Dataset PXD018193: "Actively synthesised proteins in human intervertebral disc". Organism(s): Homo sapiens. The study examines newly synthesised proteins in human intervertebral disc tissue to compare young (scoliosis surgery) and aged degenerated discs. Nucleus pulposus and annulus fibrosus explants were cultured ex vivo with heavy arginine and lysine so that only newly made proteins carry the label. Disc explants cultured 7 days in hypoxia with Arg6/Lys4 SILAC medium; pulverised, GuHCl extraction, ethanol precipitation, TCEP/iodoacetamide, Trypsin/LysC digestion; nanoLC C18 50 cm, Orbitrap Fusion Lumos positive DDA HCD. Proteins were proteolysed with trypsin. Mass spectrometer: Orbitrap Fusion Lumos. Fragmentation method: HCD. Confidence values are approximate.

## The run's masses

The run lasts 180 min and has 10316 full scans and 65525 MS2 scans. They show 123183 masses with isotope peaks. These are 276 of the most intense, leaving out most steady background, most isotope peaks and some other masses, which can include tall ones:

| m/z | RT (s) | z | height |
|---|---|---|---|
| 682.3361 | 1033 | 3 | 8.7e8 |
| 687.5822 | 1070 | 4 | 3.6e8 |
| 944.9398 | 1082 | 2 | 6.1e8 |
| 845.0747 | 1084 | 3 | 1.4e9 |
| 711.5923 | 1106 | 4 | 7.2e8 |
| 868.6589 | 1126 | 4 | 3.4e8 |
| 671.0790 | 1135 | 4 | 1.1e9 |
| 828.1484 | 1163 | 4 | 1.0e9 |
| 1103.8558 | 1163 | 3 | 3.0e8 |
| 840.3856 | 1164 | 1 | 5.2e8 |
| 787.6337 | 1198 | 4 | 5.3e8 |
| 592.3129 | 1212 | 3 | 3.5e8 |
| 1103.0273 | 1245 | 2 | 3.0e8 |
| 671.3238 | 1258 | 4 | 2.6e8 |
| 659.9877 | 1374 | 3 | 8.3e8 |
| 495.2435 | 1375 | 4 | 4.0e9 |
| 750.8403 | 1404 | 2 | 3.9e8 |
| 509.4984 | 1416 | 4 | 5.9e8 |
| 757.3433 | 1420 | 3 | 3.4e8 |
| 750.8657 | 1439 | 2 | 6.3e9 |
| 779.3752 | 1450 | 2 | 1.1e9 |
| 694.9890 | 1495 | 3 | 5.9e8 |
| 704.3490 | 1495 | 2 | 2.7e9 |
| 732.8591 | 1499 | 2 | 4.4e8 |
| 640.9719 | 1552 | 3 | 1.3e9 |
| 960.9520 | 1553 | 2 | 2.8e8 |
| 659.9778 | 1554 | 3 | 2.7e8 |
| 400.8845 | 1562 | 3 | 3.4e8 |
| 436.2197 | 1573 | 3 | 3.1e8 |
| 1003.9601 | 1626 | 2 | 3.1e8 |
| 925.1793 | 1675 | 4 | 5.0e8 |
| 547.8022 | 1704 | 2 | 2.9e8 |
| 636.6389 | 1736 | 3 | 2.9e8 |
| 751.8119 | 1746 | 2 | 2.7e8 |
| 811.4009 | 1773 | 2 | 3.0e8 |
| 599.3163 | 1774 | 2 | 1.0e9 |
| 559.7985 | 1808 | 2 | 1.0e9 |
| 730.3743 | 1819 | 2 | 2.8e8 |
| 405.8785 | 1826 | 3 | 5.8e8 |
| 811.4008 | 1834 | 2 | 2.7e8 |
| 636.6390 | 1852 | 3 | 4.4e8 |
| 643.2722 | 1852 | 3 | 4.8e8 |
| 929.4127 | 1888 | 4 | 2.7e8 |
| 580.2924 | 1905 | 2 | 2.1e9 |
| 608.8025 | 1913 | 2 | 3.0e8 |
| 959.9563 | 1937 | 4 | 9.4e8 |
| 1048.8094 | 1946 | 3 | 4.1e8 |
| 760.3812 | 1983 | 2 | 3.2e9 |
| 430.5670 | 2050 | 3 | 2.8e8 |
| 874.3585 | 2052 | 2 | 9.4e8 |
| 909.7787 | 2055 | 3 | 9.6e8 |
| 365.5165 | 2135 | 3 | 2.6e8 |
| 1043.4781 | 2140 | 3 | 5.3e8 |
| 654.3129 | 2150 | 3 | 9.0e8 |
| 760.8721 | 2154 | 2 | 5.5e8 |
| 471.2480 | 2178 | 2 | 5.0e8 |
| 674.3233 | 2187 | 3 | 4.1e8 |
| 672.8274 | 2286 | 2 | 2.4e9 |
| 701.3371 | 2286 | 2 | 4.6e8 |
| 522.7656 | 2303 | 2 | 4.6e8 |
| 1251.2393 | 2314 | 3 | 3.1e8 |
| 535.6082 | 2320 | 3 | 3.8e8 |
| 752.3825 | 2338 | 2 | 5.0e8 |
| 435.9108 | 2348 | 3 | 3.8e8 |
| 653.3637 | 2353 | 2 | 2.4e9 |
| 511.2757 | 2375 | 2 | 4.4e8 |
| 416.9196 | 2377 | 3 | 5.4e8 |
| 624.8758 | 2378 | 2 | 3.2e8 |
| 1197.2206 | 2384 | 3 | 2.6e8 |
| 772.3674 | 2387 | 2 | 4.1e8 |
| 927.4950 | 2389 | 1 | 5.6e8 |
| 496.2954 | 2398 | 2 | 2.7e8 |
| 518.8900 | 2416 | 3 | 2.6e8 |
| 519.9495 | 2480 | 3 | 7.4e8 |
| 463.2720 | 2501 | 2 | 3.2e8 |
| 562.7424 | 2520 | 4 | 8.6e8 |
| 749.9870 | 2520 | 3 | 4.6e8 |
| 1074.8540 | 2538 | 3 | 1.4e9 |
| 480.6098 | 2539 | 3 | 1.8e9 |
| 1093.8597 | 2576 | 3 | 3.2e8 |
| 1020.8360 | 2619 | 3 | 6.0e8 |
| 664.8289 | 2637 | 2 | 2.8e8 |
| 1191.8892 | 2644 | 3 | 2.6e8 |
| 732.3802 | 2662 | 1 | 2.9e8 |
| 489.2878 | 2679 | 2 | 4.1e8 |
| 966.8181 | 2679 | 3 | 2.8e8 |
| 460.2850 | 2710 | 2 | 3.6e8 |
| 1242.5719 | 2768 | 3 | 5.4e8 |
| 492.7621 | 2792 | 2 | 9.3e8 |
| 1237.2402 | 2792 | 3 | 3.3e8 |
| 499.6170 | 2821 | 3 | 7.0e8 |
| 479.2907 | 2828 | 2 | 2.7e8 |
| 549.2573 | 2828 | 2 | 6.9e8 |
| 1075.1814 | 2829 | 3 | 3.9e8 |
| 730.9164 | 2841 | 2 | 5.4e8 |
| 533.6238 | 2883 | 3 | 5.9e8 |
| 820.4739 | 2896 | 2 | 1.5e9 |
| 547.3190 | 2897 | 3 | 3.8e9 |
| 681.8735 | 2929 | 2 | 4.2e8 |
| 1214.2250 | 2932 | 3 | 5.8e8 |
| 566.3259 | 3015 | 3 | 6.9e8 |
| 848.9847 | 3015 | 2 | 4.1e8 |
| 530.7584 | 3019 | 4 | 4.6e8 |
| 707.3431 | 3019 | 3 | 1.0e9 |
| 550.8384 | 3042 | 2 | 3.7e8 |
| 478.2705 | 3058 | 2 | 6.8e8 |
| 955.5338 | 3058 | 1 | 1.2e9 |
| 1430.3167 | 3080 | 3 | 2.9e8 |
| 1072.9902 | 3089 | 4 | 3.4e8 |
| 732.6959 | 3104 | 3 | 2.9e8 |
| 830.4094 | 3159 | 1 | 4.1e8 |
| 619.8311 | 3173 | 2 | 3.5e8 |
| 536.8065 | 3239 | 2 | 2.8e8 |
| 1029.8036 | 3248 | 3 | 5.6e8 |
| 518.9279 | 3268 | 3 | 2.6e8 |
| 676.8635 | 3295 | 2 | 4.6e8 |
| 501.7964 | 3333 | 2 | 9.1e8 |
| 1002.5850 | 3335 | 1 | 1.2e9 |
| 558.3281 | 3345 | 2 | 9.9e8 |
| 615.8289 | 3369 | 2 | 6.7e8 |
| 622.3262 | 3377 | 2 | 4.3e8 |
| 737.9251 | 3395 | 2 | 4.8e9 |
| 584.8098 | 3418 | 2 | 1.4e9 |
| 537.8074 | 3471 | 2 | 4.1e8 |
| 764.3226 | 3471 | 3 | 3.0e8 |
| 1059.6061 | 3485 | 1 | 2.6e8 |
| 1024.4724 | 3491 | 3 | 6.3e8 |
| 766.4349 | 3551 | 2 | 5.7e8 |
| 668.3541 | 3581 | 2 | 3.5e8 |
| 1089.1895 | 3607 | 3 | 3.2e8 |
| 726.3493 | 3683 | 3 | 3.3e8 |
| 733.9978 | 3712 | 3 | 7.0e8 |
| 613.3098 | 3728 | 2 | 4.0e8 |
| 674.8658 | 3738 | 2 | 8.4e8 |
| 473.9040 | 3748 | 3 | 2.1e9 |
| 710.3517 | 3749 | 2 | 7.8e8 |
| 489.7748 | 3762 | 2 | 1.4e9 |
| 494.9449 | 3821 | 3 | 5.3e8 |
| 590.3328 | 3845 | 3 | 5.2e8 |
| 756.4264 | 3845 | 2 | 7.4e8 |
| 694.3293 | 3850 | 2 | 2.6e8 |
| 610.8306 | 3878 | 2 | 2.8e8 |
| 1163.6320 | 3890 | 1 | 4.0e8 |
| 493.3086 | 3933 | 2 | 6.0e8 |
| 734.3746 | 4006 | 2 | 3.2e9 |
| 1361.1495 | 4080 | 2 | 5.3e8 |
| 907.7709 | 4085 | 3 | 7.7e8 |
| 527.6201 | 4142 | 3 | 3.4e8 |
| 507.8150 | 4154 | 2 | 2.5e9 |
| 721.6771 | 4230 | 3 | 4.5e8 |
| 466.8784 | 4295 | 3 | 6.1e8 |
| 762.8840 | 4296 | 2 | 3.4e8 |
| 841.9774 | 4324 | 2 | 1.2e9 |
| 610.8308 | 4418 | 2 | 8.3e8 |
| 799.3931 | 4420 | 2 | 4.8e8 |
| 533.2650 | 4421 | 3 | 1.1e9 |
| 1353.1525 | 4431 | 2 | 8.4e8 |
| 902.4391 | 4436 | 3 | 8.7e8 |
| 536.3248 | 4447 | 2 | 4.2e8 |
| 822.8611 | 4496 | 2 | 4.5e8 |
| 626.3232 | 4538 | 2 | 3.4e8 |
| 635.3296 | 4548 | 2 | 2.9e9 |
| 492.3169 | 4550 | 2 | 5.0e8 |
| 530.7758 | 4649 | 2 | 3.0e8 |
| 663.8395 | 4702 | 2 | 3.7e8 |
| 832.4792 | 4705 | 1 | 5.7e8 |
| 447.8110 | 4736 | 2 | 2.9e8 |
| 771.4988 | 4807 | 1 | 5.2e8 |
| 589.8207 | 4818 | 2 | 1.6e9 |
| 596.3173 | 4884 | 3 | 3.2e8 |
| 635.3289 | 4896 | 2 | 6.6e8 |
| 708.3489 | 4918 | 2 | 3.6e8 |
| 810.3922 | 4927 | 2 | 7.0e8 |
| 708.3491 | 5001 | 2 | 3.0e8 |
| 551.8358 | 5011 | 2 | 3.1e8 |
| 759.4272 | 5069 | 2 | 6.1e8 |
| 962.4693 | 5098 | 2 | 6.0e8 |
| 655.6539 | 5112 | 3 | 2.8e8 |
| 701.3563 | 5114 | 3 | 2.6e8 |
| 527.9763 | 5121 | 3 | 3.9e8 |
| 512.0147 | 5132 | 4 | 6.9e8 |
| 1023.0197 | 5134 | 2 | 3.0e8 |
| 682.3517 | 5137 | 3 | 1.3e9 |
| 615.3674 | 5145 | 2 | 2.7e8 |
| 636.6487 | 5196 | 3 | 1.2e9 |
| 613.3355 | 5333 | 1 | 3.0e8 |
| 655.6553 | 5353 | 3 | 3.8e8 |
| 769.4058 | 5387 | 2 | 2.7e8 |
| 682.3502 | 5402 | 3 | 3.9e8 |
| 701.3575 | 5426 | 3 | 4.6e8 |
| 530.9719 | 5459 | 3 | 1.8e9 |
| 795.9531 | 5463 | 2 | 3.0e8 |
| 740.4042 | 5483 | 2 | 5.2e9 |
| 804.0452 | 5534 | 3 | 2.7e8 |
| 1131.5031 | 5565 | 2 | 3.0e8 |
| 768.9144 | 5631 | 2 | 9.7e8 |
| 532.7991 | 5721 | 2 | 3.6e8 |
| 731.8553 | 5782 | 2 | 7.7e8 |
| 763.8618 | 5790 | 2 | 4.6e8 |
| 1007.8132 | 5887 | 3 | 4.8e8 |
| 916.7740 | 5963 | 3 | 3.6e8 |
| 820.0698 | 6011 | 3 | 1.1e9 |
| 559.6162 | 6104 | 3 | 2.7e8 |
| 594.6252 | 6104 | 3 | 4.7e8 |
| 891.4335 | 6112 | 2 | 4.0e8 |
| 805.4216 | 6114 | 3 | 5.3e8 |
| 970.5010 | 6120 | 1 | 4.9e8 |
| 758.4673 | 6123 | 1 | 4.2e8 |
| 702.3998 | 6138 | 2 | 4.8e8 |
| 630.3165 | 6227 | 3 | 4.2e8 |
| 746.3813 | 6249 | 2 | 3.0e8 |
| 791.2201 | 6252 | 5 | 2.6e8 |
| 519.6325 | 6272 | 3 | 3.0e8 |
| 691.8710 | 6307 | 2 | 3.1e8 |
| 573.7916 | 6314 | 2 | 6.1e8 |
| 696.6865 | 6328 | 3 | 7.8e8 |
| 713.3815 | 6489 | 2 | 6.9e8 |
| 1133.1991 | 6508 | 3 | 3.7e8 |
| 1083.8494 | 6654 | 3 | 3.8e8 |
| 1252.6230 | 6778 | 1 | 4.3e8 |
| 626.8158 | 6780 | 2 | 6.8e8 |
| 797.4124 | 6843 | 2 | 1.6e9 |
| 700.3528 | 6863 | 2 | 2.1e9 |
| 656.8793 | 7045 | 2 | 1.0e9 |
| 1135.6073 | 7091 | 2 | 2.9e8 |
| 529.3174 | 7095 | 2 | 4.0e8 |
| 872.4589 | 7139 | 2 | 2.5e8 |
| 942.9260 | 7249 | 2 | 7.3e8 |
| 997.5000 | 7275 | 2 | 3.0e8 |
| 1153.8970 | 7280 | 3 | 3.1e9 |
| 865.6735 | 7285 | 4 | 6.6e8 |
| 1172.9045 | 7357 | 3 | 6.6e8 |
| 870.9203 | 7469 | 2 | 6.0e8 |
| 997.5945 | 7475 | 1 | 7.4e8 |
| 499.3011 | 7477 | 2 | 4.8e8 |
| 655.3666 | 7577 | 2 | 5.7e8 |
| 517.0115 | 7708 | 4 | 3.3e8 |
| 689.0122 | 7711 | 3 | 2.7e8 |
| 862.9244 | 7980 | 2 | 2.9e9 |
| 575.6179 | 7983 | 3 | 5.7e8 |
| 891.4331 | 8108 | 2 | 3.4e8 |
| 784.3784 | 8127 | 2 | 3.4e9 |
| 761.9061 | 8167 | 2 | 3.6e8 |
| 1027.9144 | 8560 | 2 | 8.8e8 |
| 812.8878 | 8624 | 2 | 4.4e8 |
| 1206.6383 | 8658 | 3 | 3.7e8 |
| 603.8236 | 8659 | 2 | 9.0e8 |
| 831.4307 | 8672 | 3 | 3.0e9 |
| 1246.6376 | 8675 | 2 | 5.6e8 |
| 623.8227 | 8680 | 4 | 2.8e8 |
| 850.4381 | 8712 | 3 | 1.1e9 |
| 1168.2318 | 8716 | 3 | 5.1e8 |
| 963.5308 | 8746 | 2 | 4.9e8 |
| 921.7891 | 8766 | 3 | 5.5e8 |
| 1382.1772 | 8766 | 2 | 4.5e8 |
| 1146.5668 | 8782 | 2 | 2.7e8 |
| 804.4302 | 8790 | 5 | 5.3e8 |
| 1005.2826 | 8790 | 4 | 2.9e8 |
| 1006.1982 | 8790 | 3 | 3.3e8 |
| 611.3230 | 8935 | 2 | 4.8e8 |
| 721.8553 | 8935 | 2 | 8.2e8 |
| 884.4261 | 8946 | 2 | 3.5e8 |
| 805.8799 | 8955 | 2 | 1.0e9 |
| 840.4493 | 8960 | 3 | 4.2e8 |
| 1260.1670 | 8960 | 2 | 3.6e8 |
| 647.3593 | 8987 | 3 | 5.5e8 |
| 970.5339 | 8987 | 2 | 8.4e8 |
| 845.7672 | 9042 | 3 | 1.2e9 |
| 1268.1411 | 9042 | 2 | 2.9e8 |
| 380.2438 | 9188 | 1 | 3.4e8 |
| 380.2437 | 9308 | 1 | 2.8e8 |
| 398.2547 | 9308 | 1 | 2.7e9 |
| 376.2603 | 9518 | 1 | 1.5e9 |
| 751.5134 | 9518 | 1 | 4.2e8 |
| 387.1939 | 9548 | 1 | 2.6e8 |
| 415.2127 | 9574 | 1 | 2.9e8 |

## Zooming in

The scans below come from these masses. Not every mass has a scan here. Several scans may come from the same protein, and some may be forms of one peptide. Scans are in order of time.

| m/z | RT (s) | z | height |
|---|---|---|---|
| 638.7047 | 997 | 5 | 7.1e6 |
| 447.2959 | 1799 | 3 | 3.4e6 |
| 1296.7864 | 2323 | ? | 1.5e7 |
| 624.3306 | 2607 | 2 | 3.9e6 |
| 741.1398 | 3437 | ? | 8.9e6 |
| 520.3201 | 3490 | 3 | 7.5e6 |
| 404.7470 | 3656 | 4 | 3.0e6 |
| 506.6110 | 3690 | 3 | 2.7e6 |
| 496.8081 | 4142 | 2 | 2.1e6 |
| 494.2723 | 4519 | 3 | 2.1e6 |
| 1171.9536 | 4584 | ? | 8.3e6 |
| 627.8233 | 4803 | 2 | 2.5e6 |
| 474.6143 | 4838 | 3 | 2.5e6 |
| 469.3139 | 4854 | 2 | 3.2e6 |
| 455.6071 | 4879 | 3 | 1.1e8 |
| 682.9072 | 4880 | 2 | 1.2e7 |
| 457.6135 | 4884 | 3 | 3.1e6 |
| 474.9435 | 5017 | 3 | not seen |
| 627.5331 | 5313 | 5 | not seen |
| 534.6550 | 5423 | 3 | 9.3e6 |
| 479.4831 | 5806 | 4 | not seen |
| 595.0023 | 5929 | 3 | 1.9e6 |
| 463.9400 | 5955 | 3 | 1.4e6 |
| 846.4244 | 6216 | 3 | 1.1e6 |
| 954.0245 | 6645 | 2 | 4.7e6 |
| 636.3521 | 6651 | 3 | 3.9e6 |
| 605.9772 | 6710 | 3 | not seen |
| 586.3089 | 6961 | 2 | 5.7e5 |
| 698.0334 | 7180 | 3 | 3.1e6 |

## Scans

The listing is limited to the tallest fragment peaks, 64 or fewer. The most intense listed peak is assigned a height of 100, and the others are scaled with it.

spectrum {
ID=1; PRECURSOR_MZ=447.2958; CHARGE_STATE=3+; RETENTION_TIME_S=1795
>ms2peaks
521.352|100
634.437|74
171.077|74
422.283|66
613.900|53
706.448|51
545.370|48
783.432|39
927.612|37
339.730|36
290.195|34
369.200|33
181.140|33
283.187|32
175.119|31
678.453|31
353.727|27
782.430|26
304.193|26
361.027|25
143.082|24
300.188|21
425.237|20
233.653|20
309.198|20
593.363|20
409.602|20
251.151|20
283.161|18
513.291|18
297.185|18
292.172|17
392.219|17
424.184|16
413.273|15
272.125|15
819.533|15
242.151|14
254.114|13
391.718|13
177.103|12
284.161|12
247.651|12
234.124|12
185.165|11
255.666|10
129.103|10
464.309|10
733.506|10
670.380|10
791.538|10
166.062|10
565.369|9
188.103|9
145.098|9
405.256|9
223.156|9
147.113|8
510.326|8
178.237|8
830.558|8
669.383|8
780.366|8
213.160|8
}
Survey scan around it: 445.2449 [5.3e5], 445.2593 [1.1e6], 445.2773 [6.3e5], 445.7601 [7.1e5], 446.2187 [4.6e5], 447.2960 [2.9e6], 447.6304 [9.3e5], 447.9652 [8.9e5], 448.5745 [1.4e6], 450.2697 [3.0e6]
Labelled peaks:
181.14 → y1 +R(+6)
309.20 → y2 +Q
422.28 → y3 +L
521.35 → y4 +V
634.44 → y5 +I
733.51 → y6 +V
830.56 → y7 +P
927.61 → y8 +P
464.31 → y8^2
545.37 → y9^2 +R(+6)
613.90 → y10^2 +H
409.60 → y10^3
251.15 → b2 +LH
413.27 → b3 +R(+6)
510.33 → b4 +P
255.67 → b4^2
304.19 → b5^2 +P
706.45 → b6 +V
353.73 → b6^2
819.53 → b7 +I
292.17 → y2-NH3
405.26 → y3-NH3
223.16 → a2
678.45 → a6
791.54 → a7
185.17 → internal VI-CO
213.16 → internal VI
242.15 → internal LQ
300.19 → internal HR(+6)
Likeliest peptide: LHR(+6)PPVIVLQR(+6) (0.99)

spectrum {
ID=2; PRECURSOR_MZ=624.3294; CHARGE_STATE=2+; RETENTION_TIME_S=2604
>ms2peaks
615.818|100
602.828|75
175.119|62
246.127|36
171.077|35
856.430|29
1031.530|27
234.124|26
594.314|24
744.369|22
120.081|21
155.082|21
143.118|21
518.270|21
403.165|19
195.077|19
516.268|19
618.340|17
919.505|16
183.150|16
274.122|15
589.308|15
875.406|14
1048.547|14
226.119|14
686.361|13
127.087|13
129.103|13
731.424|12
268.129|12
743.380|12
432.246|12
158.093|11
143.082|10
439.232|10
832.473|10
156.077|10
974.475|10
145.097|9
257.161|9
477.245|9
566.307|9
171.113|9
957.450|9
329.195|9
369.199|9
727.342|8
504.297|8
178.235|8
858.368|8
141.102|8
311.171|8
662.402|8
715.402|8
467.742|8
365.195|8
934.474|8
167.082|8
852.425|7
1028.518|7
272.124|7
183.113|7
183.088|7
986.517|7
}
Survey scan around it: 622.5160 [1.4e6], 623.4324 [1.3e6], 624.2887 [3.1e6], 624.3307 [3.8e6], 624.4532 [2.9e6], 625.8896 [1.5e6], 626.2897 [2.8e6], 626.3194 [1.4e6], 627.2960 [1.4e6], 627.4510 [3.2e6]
Labelled peaks:
175.12 → y1 +R
504.30 → y4 +MVV
618.34 → y5 +N
731.42 → y6 +L
832.47 → y7 +T
919.51 → y8 +S
1048.55 → y9 +E
744.37 → b6
875.41 → b7 +M
974.48 → b8 +V
158.09 → y1-NH3
257.16 → y2-NH3
1031.53 → y9-NH3
516.27 → y9-NH3^2
727.34 → b6-NH3
957.45 → b8-NH3
615.82 → precursor-NH3^2
Likeliest peptide: (carb)-RESTLNMVVR (0.85)

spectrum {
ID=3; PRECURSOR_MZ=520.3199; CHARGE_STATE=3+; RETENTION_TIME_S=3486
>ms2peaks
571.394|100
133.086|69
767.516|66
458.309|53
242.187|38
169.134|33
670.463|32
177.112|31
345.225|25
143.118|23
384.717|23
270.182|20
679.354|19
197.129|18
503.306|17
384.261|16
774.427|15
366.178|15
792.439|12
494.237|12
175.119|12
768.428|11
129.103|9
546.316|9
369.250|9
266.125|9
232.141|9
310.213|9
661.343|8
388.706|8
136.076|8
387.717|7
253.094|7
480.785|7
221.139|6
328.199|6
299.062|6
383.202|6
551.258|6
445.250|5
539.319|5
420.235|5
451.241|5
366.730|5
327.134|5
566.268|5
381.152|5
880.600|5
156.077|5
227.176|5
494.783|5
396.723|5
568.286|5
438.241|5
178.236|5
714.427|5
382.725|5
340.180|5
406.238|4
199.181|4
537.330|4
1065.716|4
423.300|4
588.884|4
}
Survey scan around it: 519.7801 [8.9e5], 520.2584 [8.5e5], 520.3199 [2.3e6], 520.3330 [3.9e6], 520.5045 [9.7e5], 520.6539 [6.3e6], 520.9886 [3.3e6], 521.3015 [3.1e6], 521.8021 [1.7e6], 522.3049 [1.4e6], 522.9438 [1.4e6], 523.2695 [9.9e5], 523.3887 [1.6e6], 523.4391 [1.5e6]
Labelled peaks:
175.12 → y1 +R
232.14 → y2 +G
345.23 → y3 +L
458.31 → y4 +L
571.39 → y5 +L
670.46 → y6 +V
767.52 → y7 +P
384.26 → y7^2
880.60 → y8 +L
1065.72 → y10 +GK
366.18 → b3 +IDH
494.24 → b4 +Q
551.26 → b5 +G
679.35 → b6 +K
340.18 → b6^2
792.44 → b7 +L
396.72 → b7^2
445.25 → b8^2 +P
494.78 → b9^2 +V
328.20 → y3-NH3
588.88 → y11-NH3^2
714.43 → y13-H2O^2
661.34 → b6-H2O
774.43 → b7-H2O
387.72 → b7-H2O^2
169.13 → internal PV-CO
197.13 → internal PV
199.18 → internal LL-CO
227.18 → internal LL
242.19 → internal KL
253.09 → internal DH
266.13 → internal HQ
310.21 → internal LPV
381.15 → internal DHQ
423.30 → internal LPVL
451.24 → internal HQGK
Likeliest peptide: IDHQGKLPVLLLGR (0.99)

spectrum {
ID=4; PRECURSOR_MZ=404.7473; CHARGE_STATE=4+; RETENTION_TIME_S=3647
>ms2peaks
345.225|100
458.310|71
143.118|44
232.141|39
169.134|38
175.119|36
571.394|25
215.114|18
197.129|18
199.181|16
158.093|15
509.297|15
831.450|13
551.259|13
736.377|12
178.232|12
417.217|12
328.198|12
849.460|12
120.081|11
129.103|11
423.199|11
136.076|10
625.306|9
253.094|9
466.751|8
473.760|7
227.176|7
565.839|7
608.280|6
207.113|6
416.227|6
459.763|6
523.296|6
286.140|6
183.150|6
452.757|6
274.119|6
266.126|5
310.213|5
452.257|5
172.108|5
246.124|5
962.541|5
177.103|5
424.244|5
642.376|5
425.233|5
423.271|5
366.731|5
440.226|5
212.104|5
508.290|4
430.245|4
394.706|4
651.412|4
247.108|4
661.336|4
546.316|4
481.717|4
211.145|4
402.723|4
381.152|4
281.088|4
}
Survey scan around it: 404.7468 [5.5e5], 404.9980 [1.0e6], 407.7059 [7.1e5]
Compared with scan 3, this peptide measures about 57.02 Da heavier. Recurring here: scan 3's y1, y2, y3, y4 and y5. Shifted by that mass: scan 3's b3 to 423.20, b4 to 551.26, b5 to 608.28, b6 to 736.38, b7 to 849.46.
Labelled peaks:
175.12 → y1 +R
232.14 → y2 +G
345.23 → y3 +L
458.31 → y4 +L
571.39 → y5 +L
286.14 → b2 +(cam)-ID
423.20 → b3 +H
212.10 → b3^2
551.26 → b4 +Q
608.28 → b5 +G
736.38 → b6 +K
849.46 → b7 +L
425.23 → b7^2
473.76 → b8^2 +P
523.30 → b9^2 +V
158.09 → y1-NH3
215.11 → y2-NH3
328.20 → y3-NH3
831.45 → b7-H2O
416.23 → b7-H2O^2
143.12 → a1
169.13 → internal PV-CO
183.15 → internal LP-CO
197.13 → internal PV
199.18 → internal LL-CO
211.15 → internal LP
227.18 → internal LL
253.09 → internal DH
266.13 → internal HQ
310.21 → internal LPV
381.15 → internal DHQ
Likeliest peptide: (cam)-IDHQGKLPVLLLGR (0.65) / IDH(cam)QGKLPVLLLGR (0.05)

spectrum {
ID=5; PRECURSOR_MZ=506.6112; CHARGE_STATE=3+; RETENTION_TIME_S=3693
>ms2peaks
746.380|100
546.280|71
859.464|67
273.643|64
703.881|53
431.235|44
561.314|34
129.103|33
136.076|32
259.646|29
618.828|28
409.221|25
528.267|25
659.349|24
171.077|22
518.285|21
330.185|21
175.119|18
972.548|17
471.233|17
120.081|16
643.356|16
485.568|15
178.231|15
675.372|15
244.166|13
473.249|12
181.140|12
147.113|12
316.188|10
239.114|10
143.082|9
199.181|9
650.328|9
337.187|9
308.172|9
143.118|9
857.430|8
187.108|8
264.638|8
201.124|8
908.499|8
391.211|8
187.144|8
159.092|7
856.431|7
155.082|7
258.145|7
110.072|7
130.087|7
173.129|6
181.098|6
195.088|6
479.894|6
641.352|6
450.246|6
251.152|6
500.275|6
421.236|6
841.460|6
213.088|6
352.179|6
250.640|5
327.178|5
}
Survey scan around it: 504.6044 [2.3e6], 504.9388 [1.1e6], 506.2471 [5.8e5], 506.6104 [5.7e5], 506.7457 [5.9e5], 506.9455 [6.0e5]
Labelled peaks:
181.14 → y1 +R(+6)
431.24 → y3 +SY
746.38 → y6 +SLD
239.11 → b2 +HT
409.22 → b4 +LG
546.28 → b5 +H
273.64 → b5^2
330.19 → b6^2 +L
327.18 → y2-NH3
391.21 → b4-H2O
528.27 → b5-H2O
264.64 → b5-H2O^2
641.35 → b6-H2O
421.24 → b8-H2O^2
518.29 → a5
173.13 → internal LS-CO
195.09 → internal GH
201.12 → internal LS
251.15 → internal HL
308.17 → internal LGH
110.07 → immonium H
136.08 → immonium Y
Likeliest peptide: HTLGHLLSLDSYR(+6) (0.99)

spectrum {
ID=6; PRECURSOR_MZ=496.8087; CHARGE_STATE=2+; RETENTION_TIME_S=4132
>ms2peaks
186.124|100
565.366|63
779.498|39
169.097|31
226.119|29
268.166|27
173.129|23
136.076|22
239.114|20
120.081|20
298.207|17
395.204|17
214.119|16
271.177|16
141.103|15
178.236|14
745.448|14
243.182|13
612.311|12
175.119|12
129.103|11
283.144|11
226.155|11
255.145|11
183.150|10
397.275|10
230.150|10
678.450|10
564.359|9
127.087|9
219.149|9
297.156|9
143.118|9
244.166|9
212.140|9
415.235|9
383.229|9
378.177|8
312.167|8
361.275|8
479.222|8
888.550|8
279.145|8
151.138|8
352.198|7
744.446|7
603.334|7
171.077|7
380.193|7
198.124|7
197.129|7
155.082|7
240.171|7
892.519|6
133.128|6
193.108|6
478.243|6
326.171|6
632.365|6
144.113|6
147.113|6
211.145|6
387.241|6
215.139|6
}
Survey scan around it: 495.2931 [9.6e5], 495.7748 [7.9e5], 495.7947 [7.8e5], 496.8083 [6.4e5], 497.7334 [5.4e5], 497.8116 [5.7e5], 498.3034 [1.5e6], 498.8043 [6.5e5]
Labelled peaks:
151.14 → y1 +K(+4)
298.21 → y2 +F
397.28 → y3 +V
565.37 → y5 +PA
678.45 → y6 +L
779.50 → y7 +T
214.12 → b2 +NV
133.13 → y1-H2O
297.16 → b3-H2O
186.12 → a2
268.17 → internal PAV
383.23 → internal TLPA
415.24 → internal PAVF
120.08 → immonium F
Likeliest peptide: NVTLPAVFK(+4) (0.99)

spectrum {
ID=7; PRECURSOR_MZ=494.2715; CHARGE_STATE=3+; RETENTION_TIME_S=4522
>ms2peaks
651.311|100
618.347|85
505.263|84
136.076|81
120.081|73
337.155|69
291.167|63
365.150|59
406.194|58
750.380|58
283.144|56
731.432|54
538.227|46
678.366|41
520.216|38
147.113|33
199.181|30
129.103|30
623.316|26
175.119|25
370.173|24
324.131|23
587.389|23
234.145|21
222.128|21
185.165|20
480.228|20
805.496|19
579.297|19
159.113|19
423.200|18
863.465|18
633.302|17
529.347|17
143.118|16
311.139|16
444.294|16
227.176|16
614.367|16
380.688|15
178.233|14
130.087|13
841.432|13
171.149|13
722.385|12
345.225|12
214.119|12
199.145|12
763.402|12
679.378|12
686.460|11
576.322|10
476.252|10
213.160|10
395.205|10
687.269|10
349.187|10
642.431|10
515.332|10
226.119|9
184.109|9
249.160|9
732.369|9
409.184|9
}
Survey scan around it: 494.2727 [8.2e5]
Labelled peaks:
147.11 → y1 +K
234.15 → y2 +S
291.17 → y3 +G
406.19 → y4 +D
505.26 → y5 +V
618.35 → y6 +L
731.43 → y7 +L
324.13 → b3 +EGH
423.20 → b4 +V
538.23 → b5 +D
651.31 → b6 +L
750.38 → b7 +V
863.47 → b8 +L
129.10 → y1-H2O
130.09 → y1-NH3
520.22 → b5-H2O
633.30 → b6-H2O
732.37 → b7-H2O
395.21 → a4
623.32 → a6
722.39 → a7
185.17 → internal LV-CO
199.18 → internal LL-CO
213.16 → internal LV
227.18 → internal LL
409.18 → internal GHVD
Likeliest peptide: EGHVDLVLLVDGSK (0.99)

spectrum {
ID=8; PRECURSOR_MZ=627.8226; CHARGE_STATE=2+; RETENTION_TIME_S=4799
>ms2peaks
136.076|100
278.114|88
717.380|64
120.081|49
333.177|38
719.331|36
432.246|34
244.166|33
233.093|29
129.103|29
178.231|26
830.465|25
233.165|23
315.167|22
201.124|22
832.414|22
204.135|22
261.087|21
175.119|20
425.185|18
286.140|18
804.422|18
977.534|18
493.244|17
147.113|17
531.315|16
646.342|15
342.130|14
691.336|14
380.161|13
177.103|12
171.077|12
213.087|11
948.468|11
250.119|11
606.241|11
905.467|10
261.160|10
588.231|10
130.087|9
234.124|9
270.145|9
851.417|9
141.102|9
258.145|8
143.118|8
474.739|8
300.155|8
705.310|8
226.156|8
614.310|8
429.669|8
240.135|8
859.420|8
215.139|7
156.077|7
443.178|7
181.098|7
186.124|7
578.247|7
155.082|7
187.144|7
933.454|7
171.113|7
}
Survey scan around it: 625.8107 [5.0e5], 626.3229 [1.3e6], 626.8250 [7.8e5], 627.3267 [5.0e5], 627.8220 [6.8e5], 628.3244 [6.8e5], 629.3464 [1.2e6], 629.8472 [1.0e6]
Labelled peaks:
147.11 → y1 +K
333.18 → y2 +E(cam)
432.25 → y3 +V
531.32 → y4 +V
646.34 → y5 +D
717.38 → y6 +A
830.47 → y7 +I
977.53 → y8 +F
278.11 → b2 +YN
425.19 → b3 +F
129.10 → y1-H2O
130.09 → y1-NH3
315.17 → y2-H2O
261.09 → b2-NH3
250.12 → a2
233.17 → internal FI-CO
258.15 → internal VE(cam)-CO
261.16 → internal FI
286.14 → internal VE(cam)
300.16 → internal IAD
120.08 → immonium F
136.08 → immonium Y
Likeliest peptide: YNFIADVVE(cam)K (0.75)

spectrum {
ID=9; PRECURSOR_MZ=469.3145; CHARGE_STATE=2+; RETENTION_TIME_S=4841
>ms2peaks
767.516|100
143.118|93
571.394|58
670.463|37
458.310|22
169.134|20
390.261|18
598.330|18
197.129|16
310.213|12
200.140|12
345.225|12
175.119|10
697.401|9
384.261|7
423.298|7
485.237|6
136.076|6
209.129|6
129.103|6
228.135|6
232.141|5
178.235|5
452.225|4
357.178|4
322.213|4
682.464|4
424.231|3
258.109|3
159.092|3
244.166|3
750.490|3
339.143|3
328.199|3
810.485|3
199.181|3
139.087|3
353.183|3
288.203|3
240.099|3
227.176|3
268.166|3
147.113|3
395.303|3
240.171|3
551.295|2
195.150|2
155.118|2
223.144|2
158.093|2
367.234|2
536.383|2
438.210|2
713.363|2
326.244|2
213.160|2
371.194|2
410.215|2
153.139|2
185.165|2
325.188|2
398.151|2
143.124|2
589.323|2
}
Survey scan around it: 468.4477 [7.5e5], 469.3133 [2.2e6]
Against scan 3, this peptide measures about 621.32 Da lighter. Shared peaks include that scan's y1, y2, y3, y4, y5, y6, y7 and y7^2.
Labelled peaks:
175.12 → y1 +R
232.14 → y2 +G
345.23 → y3 +L
458.31 → y4 +L
571.39 → y5 +L
670.46 → y6 +V
767.52 → y7 +P
384.26 → y7^2
268.17 → b2 +(cam)-LP
367.23 → b3 +V
158.09 → y1-NH3
328.20 → y3-NH3
750.49 → y7-NH3
143.12 → a1
240.17 → a2
169.13 → internal PV-CO
185.17 → internal VL-CO
197.13 → internal PV
199.18 → internal LL-CO
213.16 → internal VL
227.18 → internal LL
310.21 → internal PVL
326.24 → internal VLL
423.30 → internal PVLL
536.38 → internal PVLLL
Likeliest peptide: (cam)-LPVLLLGR (0.90)

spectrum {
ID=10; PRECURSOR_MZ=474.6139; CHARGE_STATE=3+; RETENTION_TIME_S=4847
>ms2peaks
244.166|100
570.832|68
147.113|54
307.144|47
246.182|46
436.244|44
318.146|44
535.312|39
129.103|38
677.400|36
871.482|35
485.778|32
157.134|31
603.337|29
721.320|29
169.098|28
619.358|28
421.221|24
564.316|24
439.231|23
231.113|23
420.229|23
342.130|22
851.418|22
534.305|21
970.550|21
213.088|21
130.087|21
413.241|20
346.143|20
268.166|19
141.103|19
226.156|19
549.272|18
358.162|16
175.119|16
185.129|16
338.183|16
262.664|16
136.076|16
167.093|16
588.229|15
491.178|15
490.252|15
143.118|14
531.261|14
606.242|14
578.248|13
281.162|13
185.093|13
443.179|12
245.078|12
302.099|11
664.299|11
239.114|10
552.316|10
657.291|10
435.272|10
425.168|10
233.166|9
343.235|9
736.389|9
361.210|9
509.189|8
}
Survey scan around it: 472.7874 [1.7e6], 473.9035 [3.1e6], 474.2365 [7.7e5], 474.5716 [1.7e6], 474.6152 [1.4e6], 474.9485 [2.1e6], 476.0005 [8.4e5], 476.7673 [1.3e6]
Labelled peaks:
175.12 → y1 +R
435.27 → y3 +LF
564.32 → y4 +E
677.40 → y5 +I
871.48 → y6 +H(cam)
436.24 → y6^2
970.55 → y7 +V
485.78 → y7^2
535.31 → y8^2 +V
570.83 → y9^2 +A
619.36 → y10^2 +P
413.24 → y10^3
185.13 → b2 +IA
157.13 → a2
268.17 → internal PAV
Likeliest peptide: IAPAVVH(cam)IELFR (0.90)

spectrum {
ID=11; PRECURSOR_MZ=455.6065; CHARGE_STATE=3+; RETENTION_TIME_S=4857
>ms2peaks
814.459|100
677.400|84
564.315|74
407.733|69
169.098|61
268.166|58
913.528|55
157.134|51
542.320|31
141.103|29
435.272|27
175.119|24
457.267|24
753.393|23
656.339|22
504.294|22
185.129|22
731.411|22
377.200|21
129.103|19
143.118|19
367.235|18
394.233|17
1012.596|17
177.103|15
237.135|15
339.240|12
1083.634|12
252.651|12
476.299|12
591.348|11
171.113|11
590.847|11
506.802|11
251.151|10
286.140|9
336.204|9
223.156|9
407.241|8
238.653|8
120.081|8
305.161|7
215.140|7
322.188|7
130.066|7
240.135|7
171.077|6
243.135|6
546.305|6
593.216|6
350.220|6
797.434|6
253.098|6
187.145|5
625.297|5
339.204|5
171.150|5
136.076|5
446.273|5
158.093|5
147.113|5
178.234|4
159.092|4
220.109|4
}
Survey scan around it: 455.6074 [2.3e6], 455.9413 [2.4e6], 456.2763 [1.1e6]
Relative to scan 10, this peptide measures about 57.02 Da lighter. The peaks in common include scan 10's b2, y1, y3, y4 and y5. Shifted by that mass, divided by the ion's charge: scan 10's y6 to 814.46, y6^2 to 407.73, y7 to 913.53, y7^2 to 457.27, y8^2 to 506.80.
Labelled peaks:
175.12 → y1 +R
322.19 → y2 +F
435.27 → y3 +L
564.32 → y4 +E
677.40 → y5 +I
339.20 → y5^2
814.46 → y6 +H
407.73 → y6^2
913.53 → y7 +V
457.27 → y7^2
1012.60 → y8 +V
506.80 → y8^2
1083.63 → y9 +A
542.32 → y9^2
590.85 → y10^2 +P
394.23 → y10^3
185.13 → b2 +IA
158.09 → y1-NH3
305.16 → y2-NH3
546.31 → y4-H2O
797.43 → y6-NH3
157.13 → a2
141.10 → internal AP-CO
143.12 → internal AV-CO
169.10 → internal AP
171.11 → internal AV
215.14 → internal IE-CO
223.16 → internal HI-CO
237.14 → internal VH
240.14 → internal APA
243.14 → internal IE
251.15 → internal HI
268.17 → internal PAV
336.20 → internal VVH
350.22 → internal VHI
367.24 → internal PAVV
407.24 → internal AVVH
504.29 → internal PAVVH
120.08 → immonium F
591.35 → y10^2 13C
Likeliest peptide: IAPAVVHIELFR (0.99)

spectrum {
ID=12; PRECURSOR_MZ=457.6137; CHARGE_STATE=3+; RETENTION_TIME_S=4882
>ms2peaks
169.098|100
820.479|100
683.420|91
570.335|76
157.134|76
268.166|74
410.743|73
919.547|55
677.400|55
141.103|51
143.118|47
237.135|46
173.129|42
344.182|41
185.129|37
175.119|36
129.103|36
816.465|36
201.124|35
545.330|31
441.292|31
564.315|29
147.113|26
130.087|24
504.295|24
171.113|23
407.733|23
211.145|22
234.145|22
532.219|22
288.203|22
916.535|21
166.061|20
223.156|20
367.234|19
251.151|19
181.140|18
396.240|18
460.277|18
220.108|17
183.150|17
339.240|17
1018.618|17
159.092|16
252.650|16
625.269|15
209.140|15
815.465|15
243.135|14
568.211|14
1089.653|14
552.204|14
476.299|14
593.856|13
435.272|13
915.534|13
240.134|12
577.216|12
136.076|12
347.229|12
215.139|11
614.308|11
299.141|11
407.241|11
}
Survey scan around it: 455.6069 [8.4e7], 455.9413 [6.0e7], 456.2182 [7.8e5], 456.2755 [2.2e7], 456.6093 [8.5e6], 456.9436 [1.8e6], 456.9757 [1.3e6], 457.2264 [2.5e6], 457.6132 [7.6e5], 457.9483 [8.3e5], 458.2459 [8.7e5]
Against scan 11, this peptide measures about 6.02 Da heavier. Shared peaks include that scan's b2. Moved by the same mass: scan 11's y1 to 181.14, y3 to 441.29, y4 to 570.34, y5 to 683.42, y6 to 820.48.
Labelled peaks:
181.14 → y1 +R(+6)
441.29 → y3 +LF
570.34 → y4 +E
683.42 → y5 +I
820.48 → y6 +H
410.74 → y6^2
919.55 → y7 +V
460.28 → y7^2
1018.62 → y8 +V
1089.65 → y9 +A
545.33 → y9^2
593.86 → y10^2 +P
396.24 → y10^3
185.13 → b2 +IA
157.13 → a2
240.13 → internal APA
268.17 → internal PAV
367.23 → internal PAVV
407.24 → internal AVVH
504.30 → internal PAVVH
Likeliest peptide: IAPAVVHIELFR(+6) (0.99)

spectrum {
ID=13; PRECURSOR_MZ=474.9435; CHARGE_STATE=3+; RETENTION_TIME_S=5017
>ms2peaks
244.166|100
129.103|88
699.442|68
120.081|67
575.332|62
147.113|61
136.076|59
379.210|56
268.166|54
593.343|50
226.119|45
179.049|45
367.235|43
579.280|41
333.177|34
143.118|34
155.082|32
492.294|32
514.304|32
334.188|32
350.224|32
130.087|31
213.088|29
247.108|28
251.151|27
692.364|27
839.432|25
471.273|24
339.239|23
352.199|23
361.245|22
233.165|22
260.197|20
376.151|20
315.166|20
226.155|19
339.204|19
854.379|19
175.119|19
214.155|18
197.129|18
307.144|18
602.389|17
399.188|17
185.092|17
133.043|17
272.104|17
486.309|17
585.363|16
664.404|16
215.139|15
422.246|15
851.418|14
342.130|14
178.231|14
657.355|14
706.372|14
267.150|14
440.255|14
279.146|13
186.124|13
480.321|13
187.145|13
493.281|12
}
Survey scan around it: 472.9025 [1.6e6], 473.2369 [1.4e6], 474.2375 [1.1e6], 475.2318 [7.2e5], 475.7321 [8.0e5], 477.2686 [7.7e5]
Labelled peaks: none
Likeliest peptide: unknown

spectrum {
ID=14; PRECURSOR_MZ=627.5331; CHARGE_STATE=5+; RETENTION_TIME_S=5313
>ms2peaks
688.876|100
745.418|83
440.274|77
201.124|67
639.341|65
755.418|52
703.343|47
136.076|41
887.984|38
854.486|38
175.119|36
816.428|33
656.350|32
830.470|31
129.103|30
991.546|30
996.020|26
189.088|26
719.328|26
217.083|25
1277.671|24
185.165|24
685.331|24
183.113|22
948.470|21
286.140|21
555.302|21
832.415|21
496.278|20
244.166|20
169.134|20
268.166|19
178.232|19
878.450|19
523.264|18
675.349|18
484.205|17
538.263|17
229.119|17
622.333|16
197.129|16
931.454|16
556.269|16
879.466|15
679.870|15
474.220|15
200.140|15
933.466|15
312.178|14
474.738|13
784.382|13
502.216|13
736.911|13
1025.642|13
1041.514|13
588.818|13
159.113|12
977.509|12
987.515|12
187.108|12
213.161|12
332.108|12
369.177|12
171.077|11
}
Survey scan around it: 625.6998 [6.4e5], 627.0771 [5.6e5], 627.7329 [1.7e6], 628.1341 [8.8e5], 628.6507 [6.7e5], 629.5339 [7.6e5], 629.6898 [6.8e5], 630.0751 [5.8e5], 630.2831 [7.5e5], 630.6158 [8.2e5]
Labelled peaks:
175.12 → y1 +R
312.18 → y2 +H
440.27 → y3 +K
555.30 → y4 +N(deam)
656.35 → y5 +T
755.42 → y6 +V
854.49 → y7 +V
991.55 → y8 +H
588.82 → y10^2 +NA
1277.67 → y11 +T
639.34 → y11^2
688.88 → y12^2 +V
745.42 → y13^2 +I
830.47 → y15^2 +GL
887.98 → y16^2 +D
996.02 → y18^2 +SE
229.12 → b2 +EV
496.28 → b5 +PVA
784.38 → b9
931.45 → b10 +F
679.87 → y12-H2O^2
736.91 → y13-NH3^2
879.47 → y16-NH3^2
987.52 → y18-NH3^2
201.12 → a2
159.11 → internal VS-CO
169.13 → internal VP-CO
185.17 → internal IV-CO
187.11 → internal VS
189.09 → internal SE-CO
197.13 → internal VP
213.16 → internal IV
217.08 → internal SE
268.17 → internal PVA
286.14 → internal DGL
332.11 → internal SED
Likeliest peptide: EVPVASGSGFIVSEDGLIVTNAHVVTN(deam)KHR (0.98)

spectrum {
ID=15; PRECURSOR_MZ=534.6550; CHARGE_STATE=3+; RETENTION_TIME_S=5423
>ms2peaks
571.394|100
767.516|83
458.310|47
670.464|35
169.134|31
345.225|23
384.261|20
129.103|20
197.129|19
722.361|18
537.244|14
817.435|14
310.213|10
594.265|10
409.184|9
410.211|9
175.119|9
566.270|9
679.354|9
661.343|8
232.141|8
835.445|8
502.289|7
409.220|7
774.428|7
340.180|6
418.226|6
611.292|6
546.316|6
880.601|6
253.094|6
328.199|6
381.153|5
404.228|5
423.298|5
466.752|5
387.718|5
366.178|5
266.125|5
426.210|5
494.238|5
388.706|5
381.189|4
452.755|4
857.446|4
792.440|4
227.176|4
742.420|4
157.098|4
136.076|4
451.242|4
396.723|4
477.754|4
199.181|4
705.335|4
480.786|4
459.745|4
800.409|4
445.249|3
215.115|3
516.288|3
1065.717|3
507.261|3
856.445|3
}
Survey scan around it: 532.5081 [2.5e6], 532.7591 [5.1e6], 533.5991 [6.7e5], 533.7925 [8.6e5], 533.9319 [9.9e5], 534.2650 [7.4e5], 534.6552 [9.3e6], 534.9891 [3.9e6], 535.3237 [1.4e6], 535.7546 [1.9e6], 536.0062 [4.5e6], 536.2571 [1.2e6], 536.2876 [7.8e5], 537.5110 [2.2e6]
Relative to scan 3, the neutral mass is about 43.01 Da heavier. The peaks in common include scan 3's y3, y4, y5, y6, y7, y7^2, y8 and y10. Shifted by that mass: that scan's b3 to 409.18, b4 to 537.24, b5 to 594.27, b6 to 722.36, b7 to 835.45.
Labelled peaks:
175.12 → y1 +R
232.14 → y2 +G
345.23 → y3 +L
458.31 → y4 +L
571.39 → y5 +L
670.46 → y6 +V
767.52 → y7 +P
384.26 → y7^2
880.60 → y8 +L
1065.72 → y10 +GK
157.10 → b1 +(carb)-I
409.18 → b3 +DH
537.24 → b4 +Q
594.27 → b5 +G
722.36 → b6 +K
835.45 → b7 +L
418.23 → b7^2
466.75 → b8^2 +P
516.29 → b9^2 +V
215.12 → y2-NH3
328.20 → y3-NH3
705.34 → b6-NH3
817.44 → b7-H2O
409.22 → b7-H2O^2
129.10 → a1
381.19 → a3
566.27 → a5
169.13 → internal PV-CO
197.13 → internal PV
199.18 → internal LL-CO
227.18 → internal LL
253.09 → internal DH
266.13 → internal HQ
310.21 → internal LPV
381.15 → internal DHQ
423.30 → internal LPVL
451.24 → internal HQGK
Likeliest peptide: (carb)-IDHQGKLPVLLLGR (0.90)

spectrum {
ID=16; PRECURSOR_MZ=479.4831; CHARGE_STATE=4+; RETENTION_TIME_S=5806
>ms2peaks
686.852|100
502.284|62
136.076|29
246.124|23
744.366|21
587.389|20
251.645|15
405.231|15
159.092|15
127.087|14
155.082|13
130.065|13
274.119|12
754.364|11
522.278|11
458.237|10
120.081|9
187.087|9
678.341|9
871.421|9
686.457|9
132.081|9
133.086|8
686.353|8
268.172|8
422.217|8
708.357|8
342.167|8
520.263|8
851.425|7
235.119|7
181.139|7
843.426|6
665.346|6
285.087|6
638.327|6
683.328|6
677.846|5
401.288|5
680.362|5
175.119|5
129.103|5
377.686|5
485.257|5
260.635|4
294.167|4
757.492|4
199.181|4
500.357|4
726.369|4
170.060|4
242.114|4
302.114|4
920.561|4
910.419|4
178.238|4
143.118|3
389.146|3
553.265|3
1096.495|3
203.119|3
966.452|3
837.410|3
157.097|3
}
Labelled peaks:
181.14 → y1 +R(+6)
268.17 → y2 +S
405.23 → y3 +H
203.12 → y3^2
502.28 → y4 +P
251.65 → y4^2
665.35 → y5 +Y
851.43 → y6 +W
966.45 → y7 +D
638.33 → y9^2 +FR(+6)
686.85 → y10^2 +P
458.24 → y10^3
744.37 → y11^2 +D
837.41 → y12^2 +W
155.08 → b2 +GP
242.11 → b3 +S
485.26 → y4-NH3
677.85 → y10-H2O^2
678.34 → y10-NH3^2
127.09 → a2
235.12 → internal PH
246.12 → internal SW-CO
274.12 → internal SW
302.11 → internal WD
389.15 → internal SWD
522.28 → internal DPFR(+6)
708.36 → internal PFR(+6)DW
871.42 → internal PFR(+6)DWY
120.08 → immonium F
136.08 → immonium Y
159.09 → immonium W
Likeliest peptide: GPSWDPFR(+6)DWYPHSR(+6) (0.99)

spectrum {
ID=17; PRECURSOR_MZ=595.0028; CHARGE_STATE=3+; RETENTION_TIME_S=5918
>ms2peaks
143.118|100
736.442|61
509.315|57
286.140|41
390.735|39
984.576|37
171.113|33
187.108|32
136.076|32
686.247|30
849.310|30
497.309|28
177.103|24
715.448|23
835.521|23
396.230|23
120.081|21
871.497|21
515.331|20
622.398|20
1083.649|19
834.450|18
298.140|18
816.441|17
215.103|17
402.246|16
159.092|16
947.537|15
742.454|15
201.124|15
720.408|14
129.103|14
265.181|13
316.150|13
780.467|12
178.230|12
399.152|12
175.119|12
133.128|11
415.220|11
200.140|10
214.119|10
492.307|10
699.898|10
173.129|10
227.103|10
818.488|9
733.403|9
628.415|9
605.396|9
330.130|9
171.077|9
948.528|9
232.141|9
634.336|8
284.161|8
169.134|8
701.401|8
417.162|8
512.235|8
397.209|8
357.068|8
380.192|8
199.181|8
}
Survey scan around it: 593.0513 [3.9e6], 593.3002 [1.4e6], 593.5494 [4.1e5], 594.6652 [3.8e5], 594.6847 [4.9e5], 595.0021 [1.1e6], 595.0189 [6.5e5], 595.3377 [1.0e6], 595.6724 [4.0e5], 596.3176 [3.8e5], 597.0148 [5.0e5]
Labelled peaks:
265.18 → y2 +NK(+4)
492.31 → y4 +QV
605.40 → y5 +I
742.45 → y6 +H
871.50 → y7 +E
984.58 → y8 +I
1083.65 → y9 +V
699.90 → y12^2 +DSL
171.11 → b2 +GL
286.14 → b3 +D
133.13 → y1-H2O
143.12 → a2
298.14 → internal DSL-H2O
316.15 → internal DSL
330.13 → internal DVD
380.19 → internal IEH
415.22 → internal VDSL
417.16 → internal DVDS
Likeliest peptide: GLDVDSLVIEHIQVNK(+4) (0.99)

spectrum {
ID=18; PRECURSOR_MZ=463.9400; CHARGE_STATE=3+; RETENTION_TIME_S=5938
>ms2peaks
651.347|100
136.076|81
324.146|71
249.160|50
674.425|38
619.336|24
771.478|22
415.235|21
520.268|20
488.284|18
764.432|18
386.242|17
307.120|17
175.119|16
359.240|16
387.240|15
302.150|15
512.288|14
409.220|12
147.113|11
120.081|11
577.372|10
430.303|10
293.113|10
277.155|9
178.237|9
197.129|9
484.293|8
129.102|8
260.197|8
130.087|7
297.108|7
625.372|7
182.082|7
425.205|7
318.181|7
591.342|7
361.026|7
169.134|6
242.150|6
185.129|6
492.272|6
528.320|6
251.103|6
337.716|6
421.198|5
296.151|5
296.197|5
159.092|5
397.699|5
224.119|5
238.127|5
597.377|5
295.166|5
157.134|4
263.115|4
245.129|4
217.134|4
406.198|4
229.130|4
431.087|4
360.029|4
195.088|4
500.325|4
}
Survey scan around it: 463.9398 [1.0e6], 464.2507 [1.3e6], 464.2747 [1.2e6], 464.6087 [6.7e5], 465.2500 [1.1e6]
Labelled peaks:
147.11 → y1 +K
260.20 → y2 +I
430.30 → y4 +GL
577.37 → y5 +F
674.43 → y6 +P
337.72 → y6^2
771.48 → y7 +P
386.24 → y7^2
324.15 → b2 +WH
421.20 → b3 +P
520.27 → b4 +V
619.34 → b5 +V
129.10 → y1-H2O
130.09 → y1-NH3
296.15 → a2
492.27 → a4
591.34 → a5
296.20 → internal PVV
302.15 → internal PFG
318.18 → internal FGL
415.24 → internal PFGL
512.29 → internal PPFGL
528.32 → internal PFGLI
625.37 → internal PPFGLI
120.08 → immonium F
159.09 → immonium W
Likeliest peptide: WHPVVPPFGLIK (0.99)

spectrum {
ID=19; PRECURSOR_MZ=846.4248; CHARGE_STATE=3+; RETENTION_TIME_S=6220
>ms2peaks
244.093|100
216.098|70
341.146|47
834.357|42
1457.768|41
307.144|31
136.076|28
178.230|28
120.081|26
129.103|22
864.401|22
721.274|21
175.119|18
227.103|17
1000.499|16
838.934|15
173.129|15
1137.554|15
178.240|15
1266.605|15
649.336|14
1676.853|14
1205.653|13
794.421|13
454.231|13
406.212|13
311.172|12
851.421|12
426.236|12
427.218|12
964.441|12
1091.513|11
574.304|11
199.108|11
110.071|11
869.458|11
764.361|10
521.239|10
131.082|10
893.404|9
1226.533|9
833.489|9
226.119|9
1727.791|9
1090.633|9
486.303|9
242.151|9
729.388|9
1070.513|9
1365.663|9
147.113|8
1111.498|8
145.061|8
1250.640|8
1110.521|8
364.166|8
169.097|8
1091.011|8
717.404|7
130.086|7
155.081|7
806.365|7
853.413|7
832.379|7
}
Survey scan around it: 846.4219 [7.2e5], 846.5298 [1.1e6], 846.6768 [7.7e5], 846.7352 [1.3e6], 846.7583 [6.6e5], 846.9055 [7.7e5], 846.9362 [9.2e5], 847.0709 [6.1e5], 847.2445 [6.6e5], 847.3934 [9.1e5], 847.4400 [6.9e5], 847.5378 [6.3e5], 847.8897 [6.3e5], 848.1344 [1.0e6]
Labelled peaks:
869.46 → y7
1000.50 → y8 +M
1137.55 → y9 +H
1250.64 → y10 +I
1365.66 → y11 +D
1676.85 → y14 +PTI
838.93 → y14^2
242.15 → b2 +IQ
110.07 → immonium H
120.08 → immonium F
136.08 → immonium Y
Likeliest peptide: IQGGYENVPTIDIHMNQIGFER(+6) (0.90)

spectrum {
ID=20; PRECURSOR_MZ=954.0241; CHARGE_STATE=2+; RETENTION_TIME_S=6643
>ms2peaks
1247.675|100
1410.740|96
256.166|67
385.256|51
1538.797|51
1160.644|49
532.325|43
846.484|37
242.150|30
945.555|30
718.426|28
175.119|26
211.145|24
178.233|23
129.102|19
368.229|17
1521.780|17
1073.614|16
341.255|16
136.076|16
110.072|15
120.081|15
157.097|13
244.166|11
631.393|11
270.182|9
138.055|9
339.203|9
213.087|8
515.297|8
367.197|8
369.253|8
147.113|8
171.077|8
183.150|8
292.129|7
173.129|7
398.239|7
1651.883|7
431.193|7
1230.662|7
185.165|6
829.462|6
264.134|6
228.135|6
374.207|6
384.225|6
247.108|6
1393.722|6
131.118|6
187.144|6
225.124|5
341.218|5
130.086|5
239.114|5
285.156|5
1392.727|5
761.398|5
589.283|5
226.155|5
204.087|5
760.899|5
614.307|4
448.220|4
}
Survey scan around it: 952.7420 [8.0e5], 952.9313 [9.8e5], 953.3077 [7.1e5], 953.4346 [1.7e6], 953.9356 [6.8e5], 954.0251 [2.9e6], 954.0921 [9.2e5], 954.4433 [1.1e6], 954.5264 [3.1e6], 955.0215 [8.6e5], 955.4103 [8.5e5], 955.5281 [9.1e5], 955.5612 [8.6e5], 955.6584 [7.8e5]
Labelled peaks:
175.12 → y1 +R
385.26 → y3 +PL
532.33 → y4 +F
631.39 → y5 +V
718.43 → y6 +S
846.48 → y7 +Q
945.56 → y8 +V
1073.61 → y9 +Q
1160.64 → y10 +S
1247.68 → y11 +S
1410.74 → y12 +Y
1538.80 → y13 +Q
1651.88 → y14 +I
157.10 → b2 +VG
256.17 → b3 +V
369.25 → b4 +I
368.23 → y3-NH3
515.30 → y4-NH3
829.46 → y7-NH3
1392.73 → y12-H2O
1393.72 → y12-NH3
1521.78 → y13-NH3
760.90 → y13-H2O^2
129.10 → a2
341.26 → a4
183.15 → internal PL-CO
211.15 → internal PL
228.14 → internal QV
242.15 → internal IQ
264.13 → internal QY-CO
270.18 → internal GVI
292.13 → internal QY
341.22 → internal VIQ
398.24 → internal GVIQ
120.08 → immonium F
136.08 → immonium Y
761.40 → y13-H2O^2 13C
Likeliest peptide: VGVIQYSSQVQSVFPLR (0.99)

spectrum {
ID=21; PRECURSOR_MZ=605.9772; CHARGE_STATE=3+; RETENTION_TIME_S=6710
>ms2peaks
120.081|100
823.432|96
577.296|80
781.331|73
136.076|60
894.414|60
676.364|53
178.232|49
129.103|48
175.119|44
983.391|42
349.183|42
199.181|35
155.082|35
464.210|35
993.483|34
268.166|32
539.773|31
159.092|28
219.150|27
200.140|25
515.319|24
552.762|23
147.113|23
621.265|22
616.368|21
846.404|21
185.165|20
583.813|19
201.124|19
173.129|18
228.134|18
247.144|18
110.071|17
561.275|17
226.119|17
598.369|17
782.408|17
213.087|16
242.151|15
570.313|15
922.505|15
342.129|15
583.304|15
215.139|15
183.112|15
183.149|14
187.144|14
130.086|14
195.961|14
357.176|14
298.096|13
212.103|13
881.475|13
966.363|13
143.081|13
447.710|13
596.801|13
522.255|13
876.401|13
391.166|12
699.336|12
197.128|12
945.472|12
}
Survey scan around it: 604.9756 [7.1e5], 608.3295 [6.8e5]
Labelled peaks:
175.12 → y1 +R
349.18 → y3 +SS
464.21 → y4 +D
577.30 → y5 +I
676.36 → y6 +V
823.43 → y7 +F
922.51 → y8 +V
298.10 → b2 +C(cam)H
781.33 → b7
391.17 → b7^2
894.41 → b8 +L
447.71 → b8^2
993.48 → b9 +V
876.40 → b8-H2O
155.08 → internal GP
219.15 → internal VF-CO
247.14 → internal VF
268.17 → internal GPL
110.07 → immonium H
120.08 → immonium F
Likeliest peptide: C(cam)HTGPLDLVFVIDSSR (0.99)

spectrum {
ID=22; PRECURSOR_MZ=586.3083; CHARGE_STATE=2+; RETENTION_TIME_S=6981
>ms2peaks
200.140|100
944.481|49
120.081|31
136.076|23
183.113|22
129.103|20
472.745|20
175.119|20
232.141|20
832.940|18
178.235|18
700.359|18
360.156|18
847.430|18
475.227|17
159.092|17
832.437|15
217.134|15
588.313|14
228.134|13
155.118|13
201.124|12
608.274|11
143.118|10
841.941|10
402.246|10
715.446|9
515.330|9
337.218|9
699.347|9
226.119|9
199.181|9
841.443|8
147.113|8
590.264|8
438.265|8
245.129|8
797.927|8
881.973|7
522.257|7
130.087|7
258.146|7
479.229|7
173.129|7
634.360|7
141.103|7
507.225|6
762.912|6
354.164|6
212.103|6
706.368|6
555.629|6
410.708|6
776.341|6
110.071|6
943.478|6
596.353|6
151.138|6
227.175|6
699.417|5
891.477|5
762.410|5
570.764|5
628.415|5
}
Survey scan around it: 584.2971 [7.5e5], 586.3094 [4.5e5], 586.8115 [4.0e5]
Labelled peaks:
151.14 → y1 +K(+4)
337.22 → y2 +W
438.27 → y3 +T
700.36 → y5 +DF
847.43 → y6 +F
944.48 → y7 +P
472.75 → y7^2
228.13 → b2 +NL
200.14 → a2
360.16 → internal PFD
507.23 → internal PFDF
608.27 → internal PFDFT
120.08 → immonium F
159.09 → immonium W
Likeliest peptide: NLPFDFTWK(+4) (0.99)

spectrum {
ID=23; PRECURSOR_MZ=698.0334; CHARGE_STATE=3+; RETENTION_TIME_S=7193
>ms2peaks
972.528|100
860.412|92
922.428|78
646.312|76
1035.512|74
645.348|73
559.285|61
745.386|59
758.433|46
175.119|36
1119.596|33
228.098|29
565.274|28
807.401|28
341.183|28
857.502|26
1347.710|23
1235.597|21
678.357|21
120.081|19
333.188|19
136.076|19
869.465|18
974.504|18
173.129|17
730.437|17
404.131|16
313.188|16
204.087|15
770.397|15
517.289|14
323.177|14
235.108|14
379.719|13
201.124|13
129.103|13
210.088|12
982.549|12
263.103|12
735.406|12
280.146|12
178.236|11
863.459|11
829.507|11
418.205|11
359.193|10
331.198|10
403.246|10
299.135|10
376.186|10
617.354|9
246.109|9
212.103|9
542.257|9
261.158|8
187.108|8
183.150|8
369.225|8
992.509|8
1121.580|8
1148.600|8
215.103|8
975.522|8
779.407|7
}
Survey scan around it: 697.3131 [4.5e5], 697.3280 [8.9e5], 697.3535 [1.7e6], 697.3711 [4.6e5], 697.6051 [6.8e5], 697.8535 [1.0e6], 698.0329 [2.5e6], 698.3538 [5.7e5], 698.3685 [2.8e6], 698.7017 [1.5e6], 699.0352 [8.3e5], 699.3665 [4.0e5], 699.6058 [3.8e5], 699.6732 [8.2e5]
Labelled peaks:
175.12 → y1 +R
333.19 → y3 +GT
559.29 → y5 +PE
280.15 → y5^2
646.31 → y6 +S
745.39 → y7 +V
860.41 → y8 +D
1235.60 → y11 +DFL
403.25 → b3 +RFV
517.29 → b4 +N
645.35 → b5 +Q
323.18 → b5^2
758.43 → b6 +I
379.72 → b6^2
857.50 → b7 +V
972.53 → b8 +D
1119.60 → b9 +F
1347.71 → b11 +LD
542.26 → y5-NH3
779.41 → y14-H2O^2
617.35 → a5
730.44 → a6
829.51 → a7
187.11 → internal VS
215.10 → internal VD
235.11 → internal DF-CO
261.16 → internal FL
263.10 → internal DF
376.19 → internal DFL
120.08 → immonium F
Likeliest peptide: RFVNQIVDFLDVSPEGTR (0.99)

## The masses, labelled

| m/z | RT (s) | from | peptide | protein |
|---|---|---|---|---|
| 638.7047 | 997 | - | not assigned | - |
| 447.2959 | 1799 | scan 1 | LHR(+6)PPVIVLQR(+6) | HTRA1 |
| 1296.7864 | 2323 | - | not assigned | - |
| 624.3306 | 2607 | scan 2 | (carb)-RESTLNMVVR | HTRA1 |
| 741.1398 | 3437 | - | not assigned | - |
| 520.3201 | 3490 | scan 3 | IDHQGKLPVLLLGR | HTRA1 |
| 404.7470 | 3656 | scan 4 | (cam)-IDHQGKLPVLLLGR (uncertain) | HTRA1, if the peptide is right |
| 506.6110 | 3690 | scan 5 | HTLGHLLSLDSYR(+6) | PLOD1 |
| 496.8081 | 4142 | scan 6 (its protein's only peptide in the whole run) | NVTLPAVFK(+4) | RPL4 (rests on one peptide) |
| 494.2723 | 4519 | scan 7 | EGHVDLVLLVDGSK | MATN4 |
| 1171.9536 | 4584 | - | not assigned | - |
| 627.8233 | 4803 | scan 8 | YNFIADVVE(cam)K (uncertain) | HTRA1 (or a close relative), if the peptide is right |
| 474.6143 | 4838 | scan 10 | IAPAVVH(cam)IELFR | HTRA1 |
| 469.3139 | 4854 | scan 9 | (cam)-LPVLLLGR | HTRA1 |
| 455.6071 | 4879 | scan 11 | IAPAVVHIELFR | HTRA1 |
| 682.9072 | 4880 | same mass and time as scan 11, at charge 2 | IAPAVVHIELFR | HTRA1 |
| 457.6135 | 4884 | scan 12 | IAPAVVHIELFR(+6) | HTRA1 |
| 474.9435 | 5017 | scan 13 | not assigned | - |
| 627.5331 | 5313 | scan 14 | EVPVASGSGFIVSEDGLIVTNAHVVTN(deam)KHR | HTRA1 |
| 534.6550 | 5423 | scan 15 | (carb)-IDHQGKLPVLLLGR | HTRA1 |
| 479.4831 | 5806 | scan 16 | GPSWDPFR(+6)DWYPHSR(+6) | HSPB1 |
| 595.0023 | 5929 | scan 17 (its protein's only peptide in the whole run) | GLDVDSLVIEHIQVNK(+4) | RPL17 (rests on one peptide) |
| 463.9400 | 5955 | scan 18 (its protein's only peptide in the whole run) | WHPVVPPFGLIK | CHRD (rests on one peptide) |
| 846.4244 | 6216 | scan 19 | IQGGYENVPTIDIHMNQIGFER(+6) | PLOD1 |
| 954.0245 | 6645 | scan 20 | VGVIQYSSQVQSVFPLR | MATN4 |
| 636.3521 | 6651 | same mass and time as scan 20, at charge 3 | VGVIQYSSQVQSVFPLR | MATN4 |
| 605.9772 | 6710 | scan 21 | C(cam)HTGPLDLVFVIDSSR | MATN4 |
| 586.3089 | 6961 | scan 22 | NLPFDFTWK(+4) | HNRNPM |
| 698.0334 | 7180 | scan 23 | RFVNQIVDFLDVSPEGTR | MATN4 |

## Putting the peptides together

- Scans 1, 2, 3, 9, 10, 11, 12, 14 and 15: 6 peptides of Serine protease HTRA1 (HTRA1, Q92743). These scans cover residues 142-152, 179-190, 198-227, 256-269 and 454-463 of its 480 residues. Scans 4 and 8 may belong here too.
- Scans 5 and 19: 2 peptides of Procollagen-lysine,2-oxoglutarate 5-dioxygenase 1 (PLOD1, Q02809). These scans cover residues 500-512 and 589-610 of its 727 residues.
- Scans 7, 20, 21 and 23: 4 peptides of Matrilin-4 (MATN4, O95460). These scans cover residues 28-43, 73-89, 382-395 and 407-424 of its 622 residues.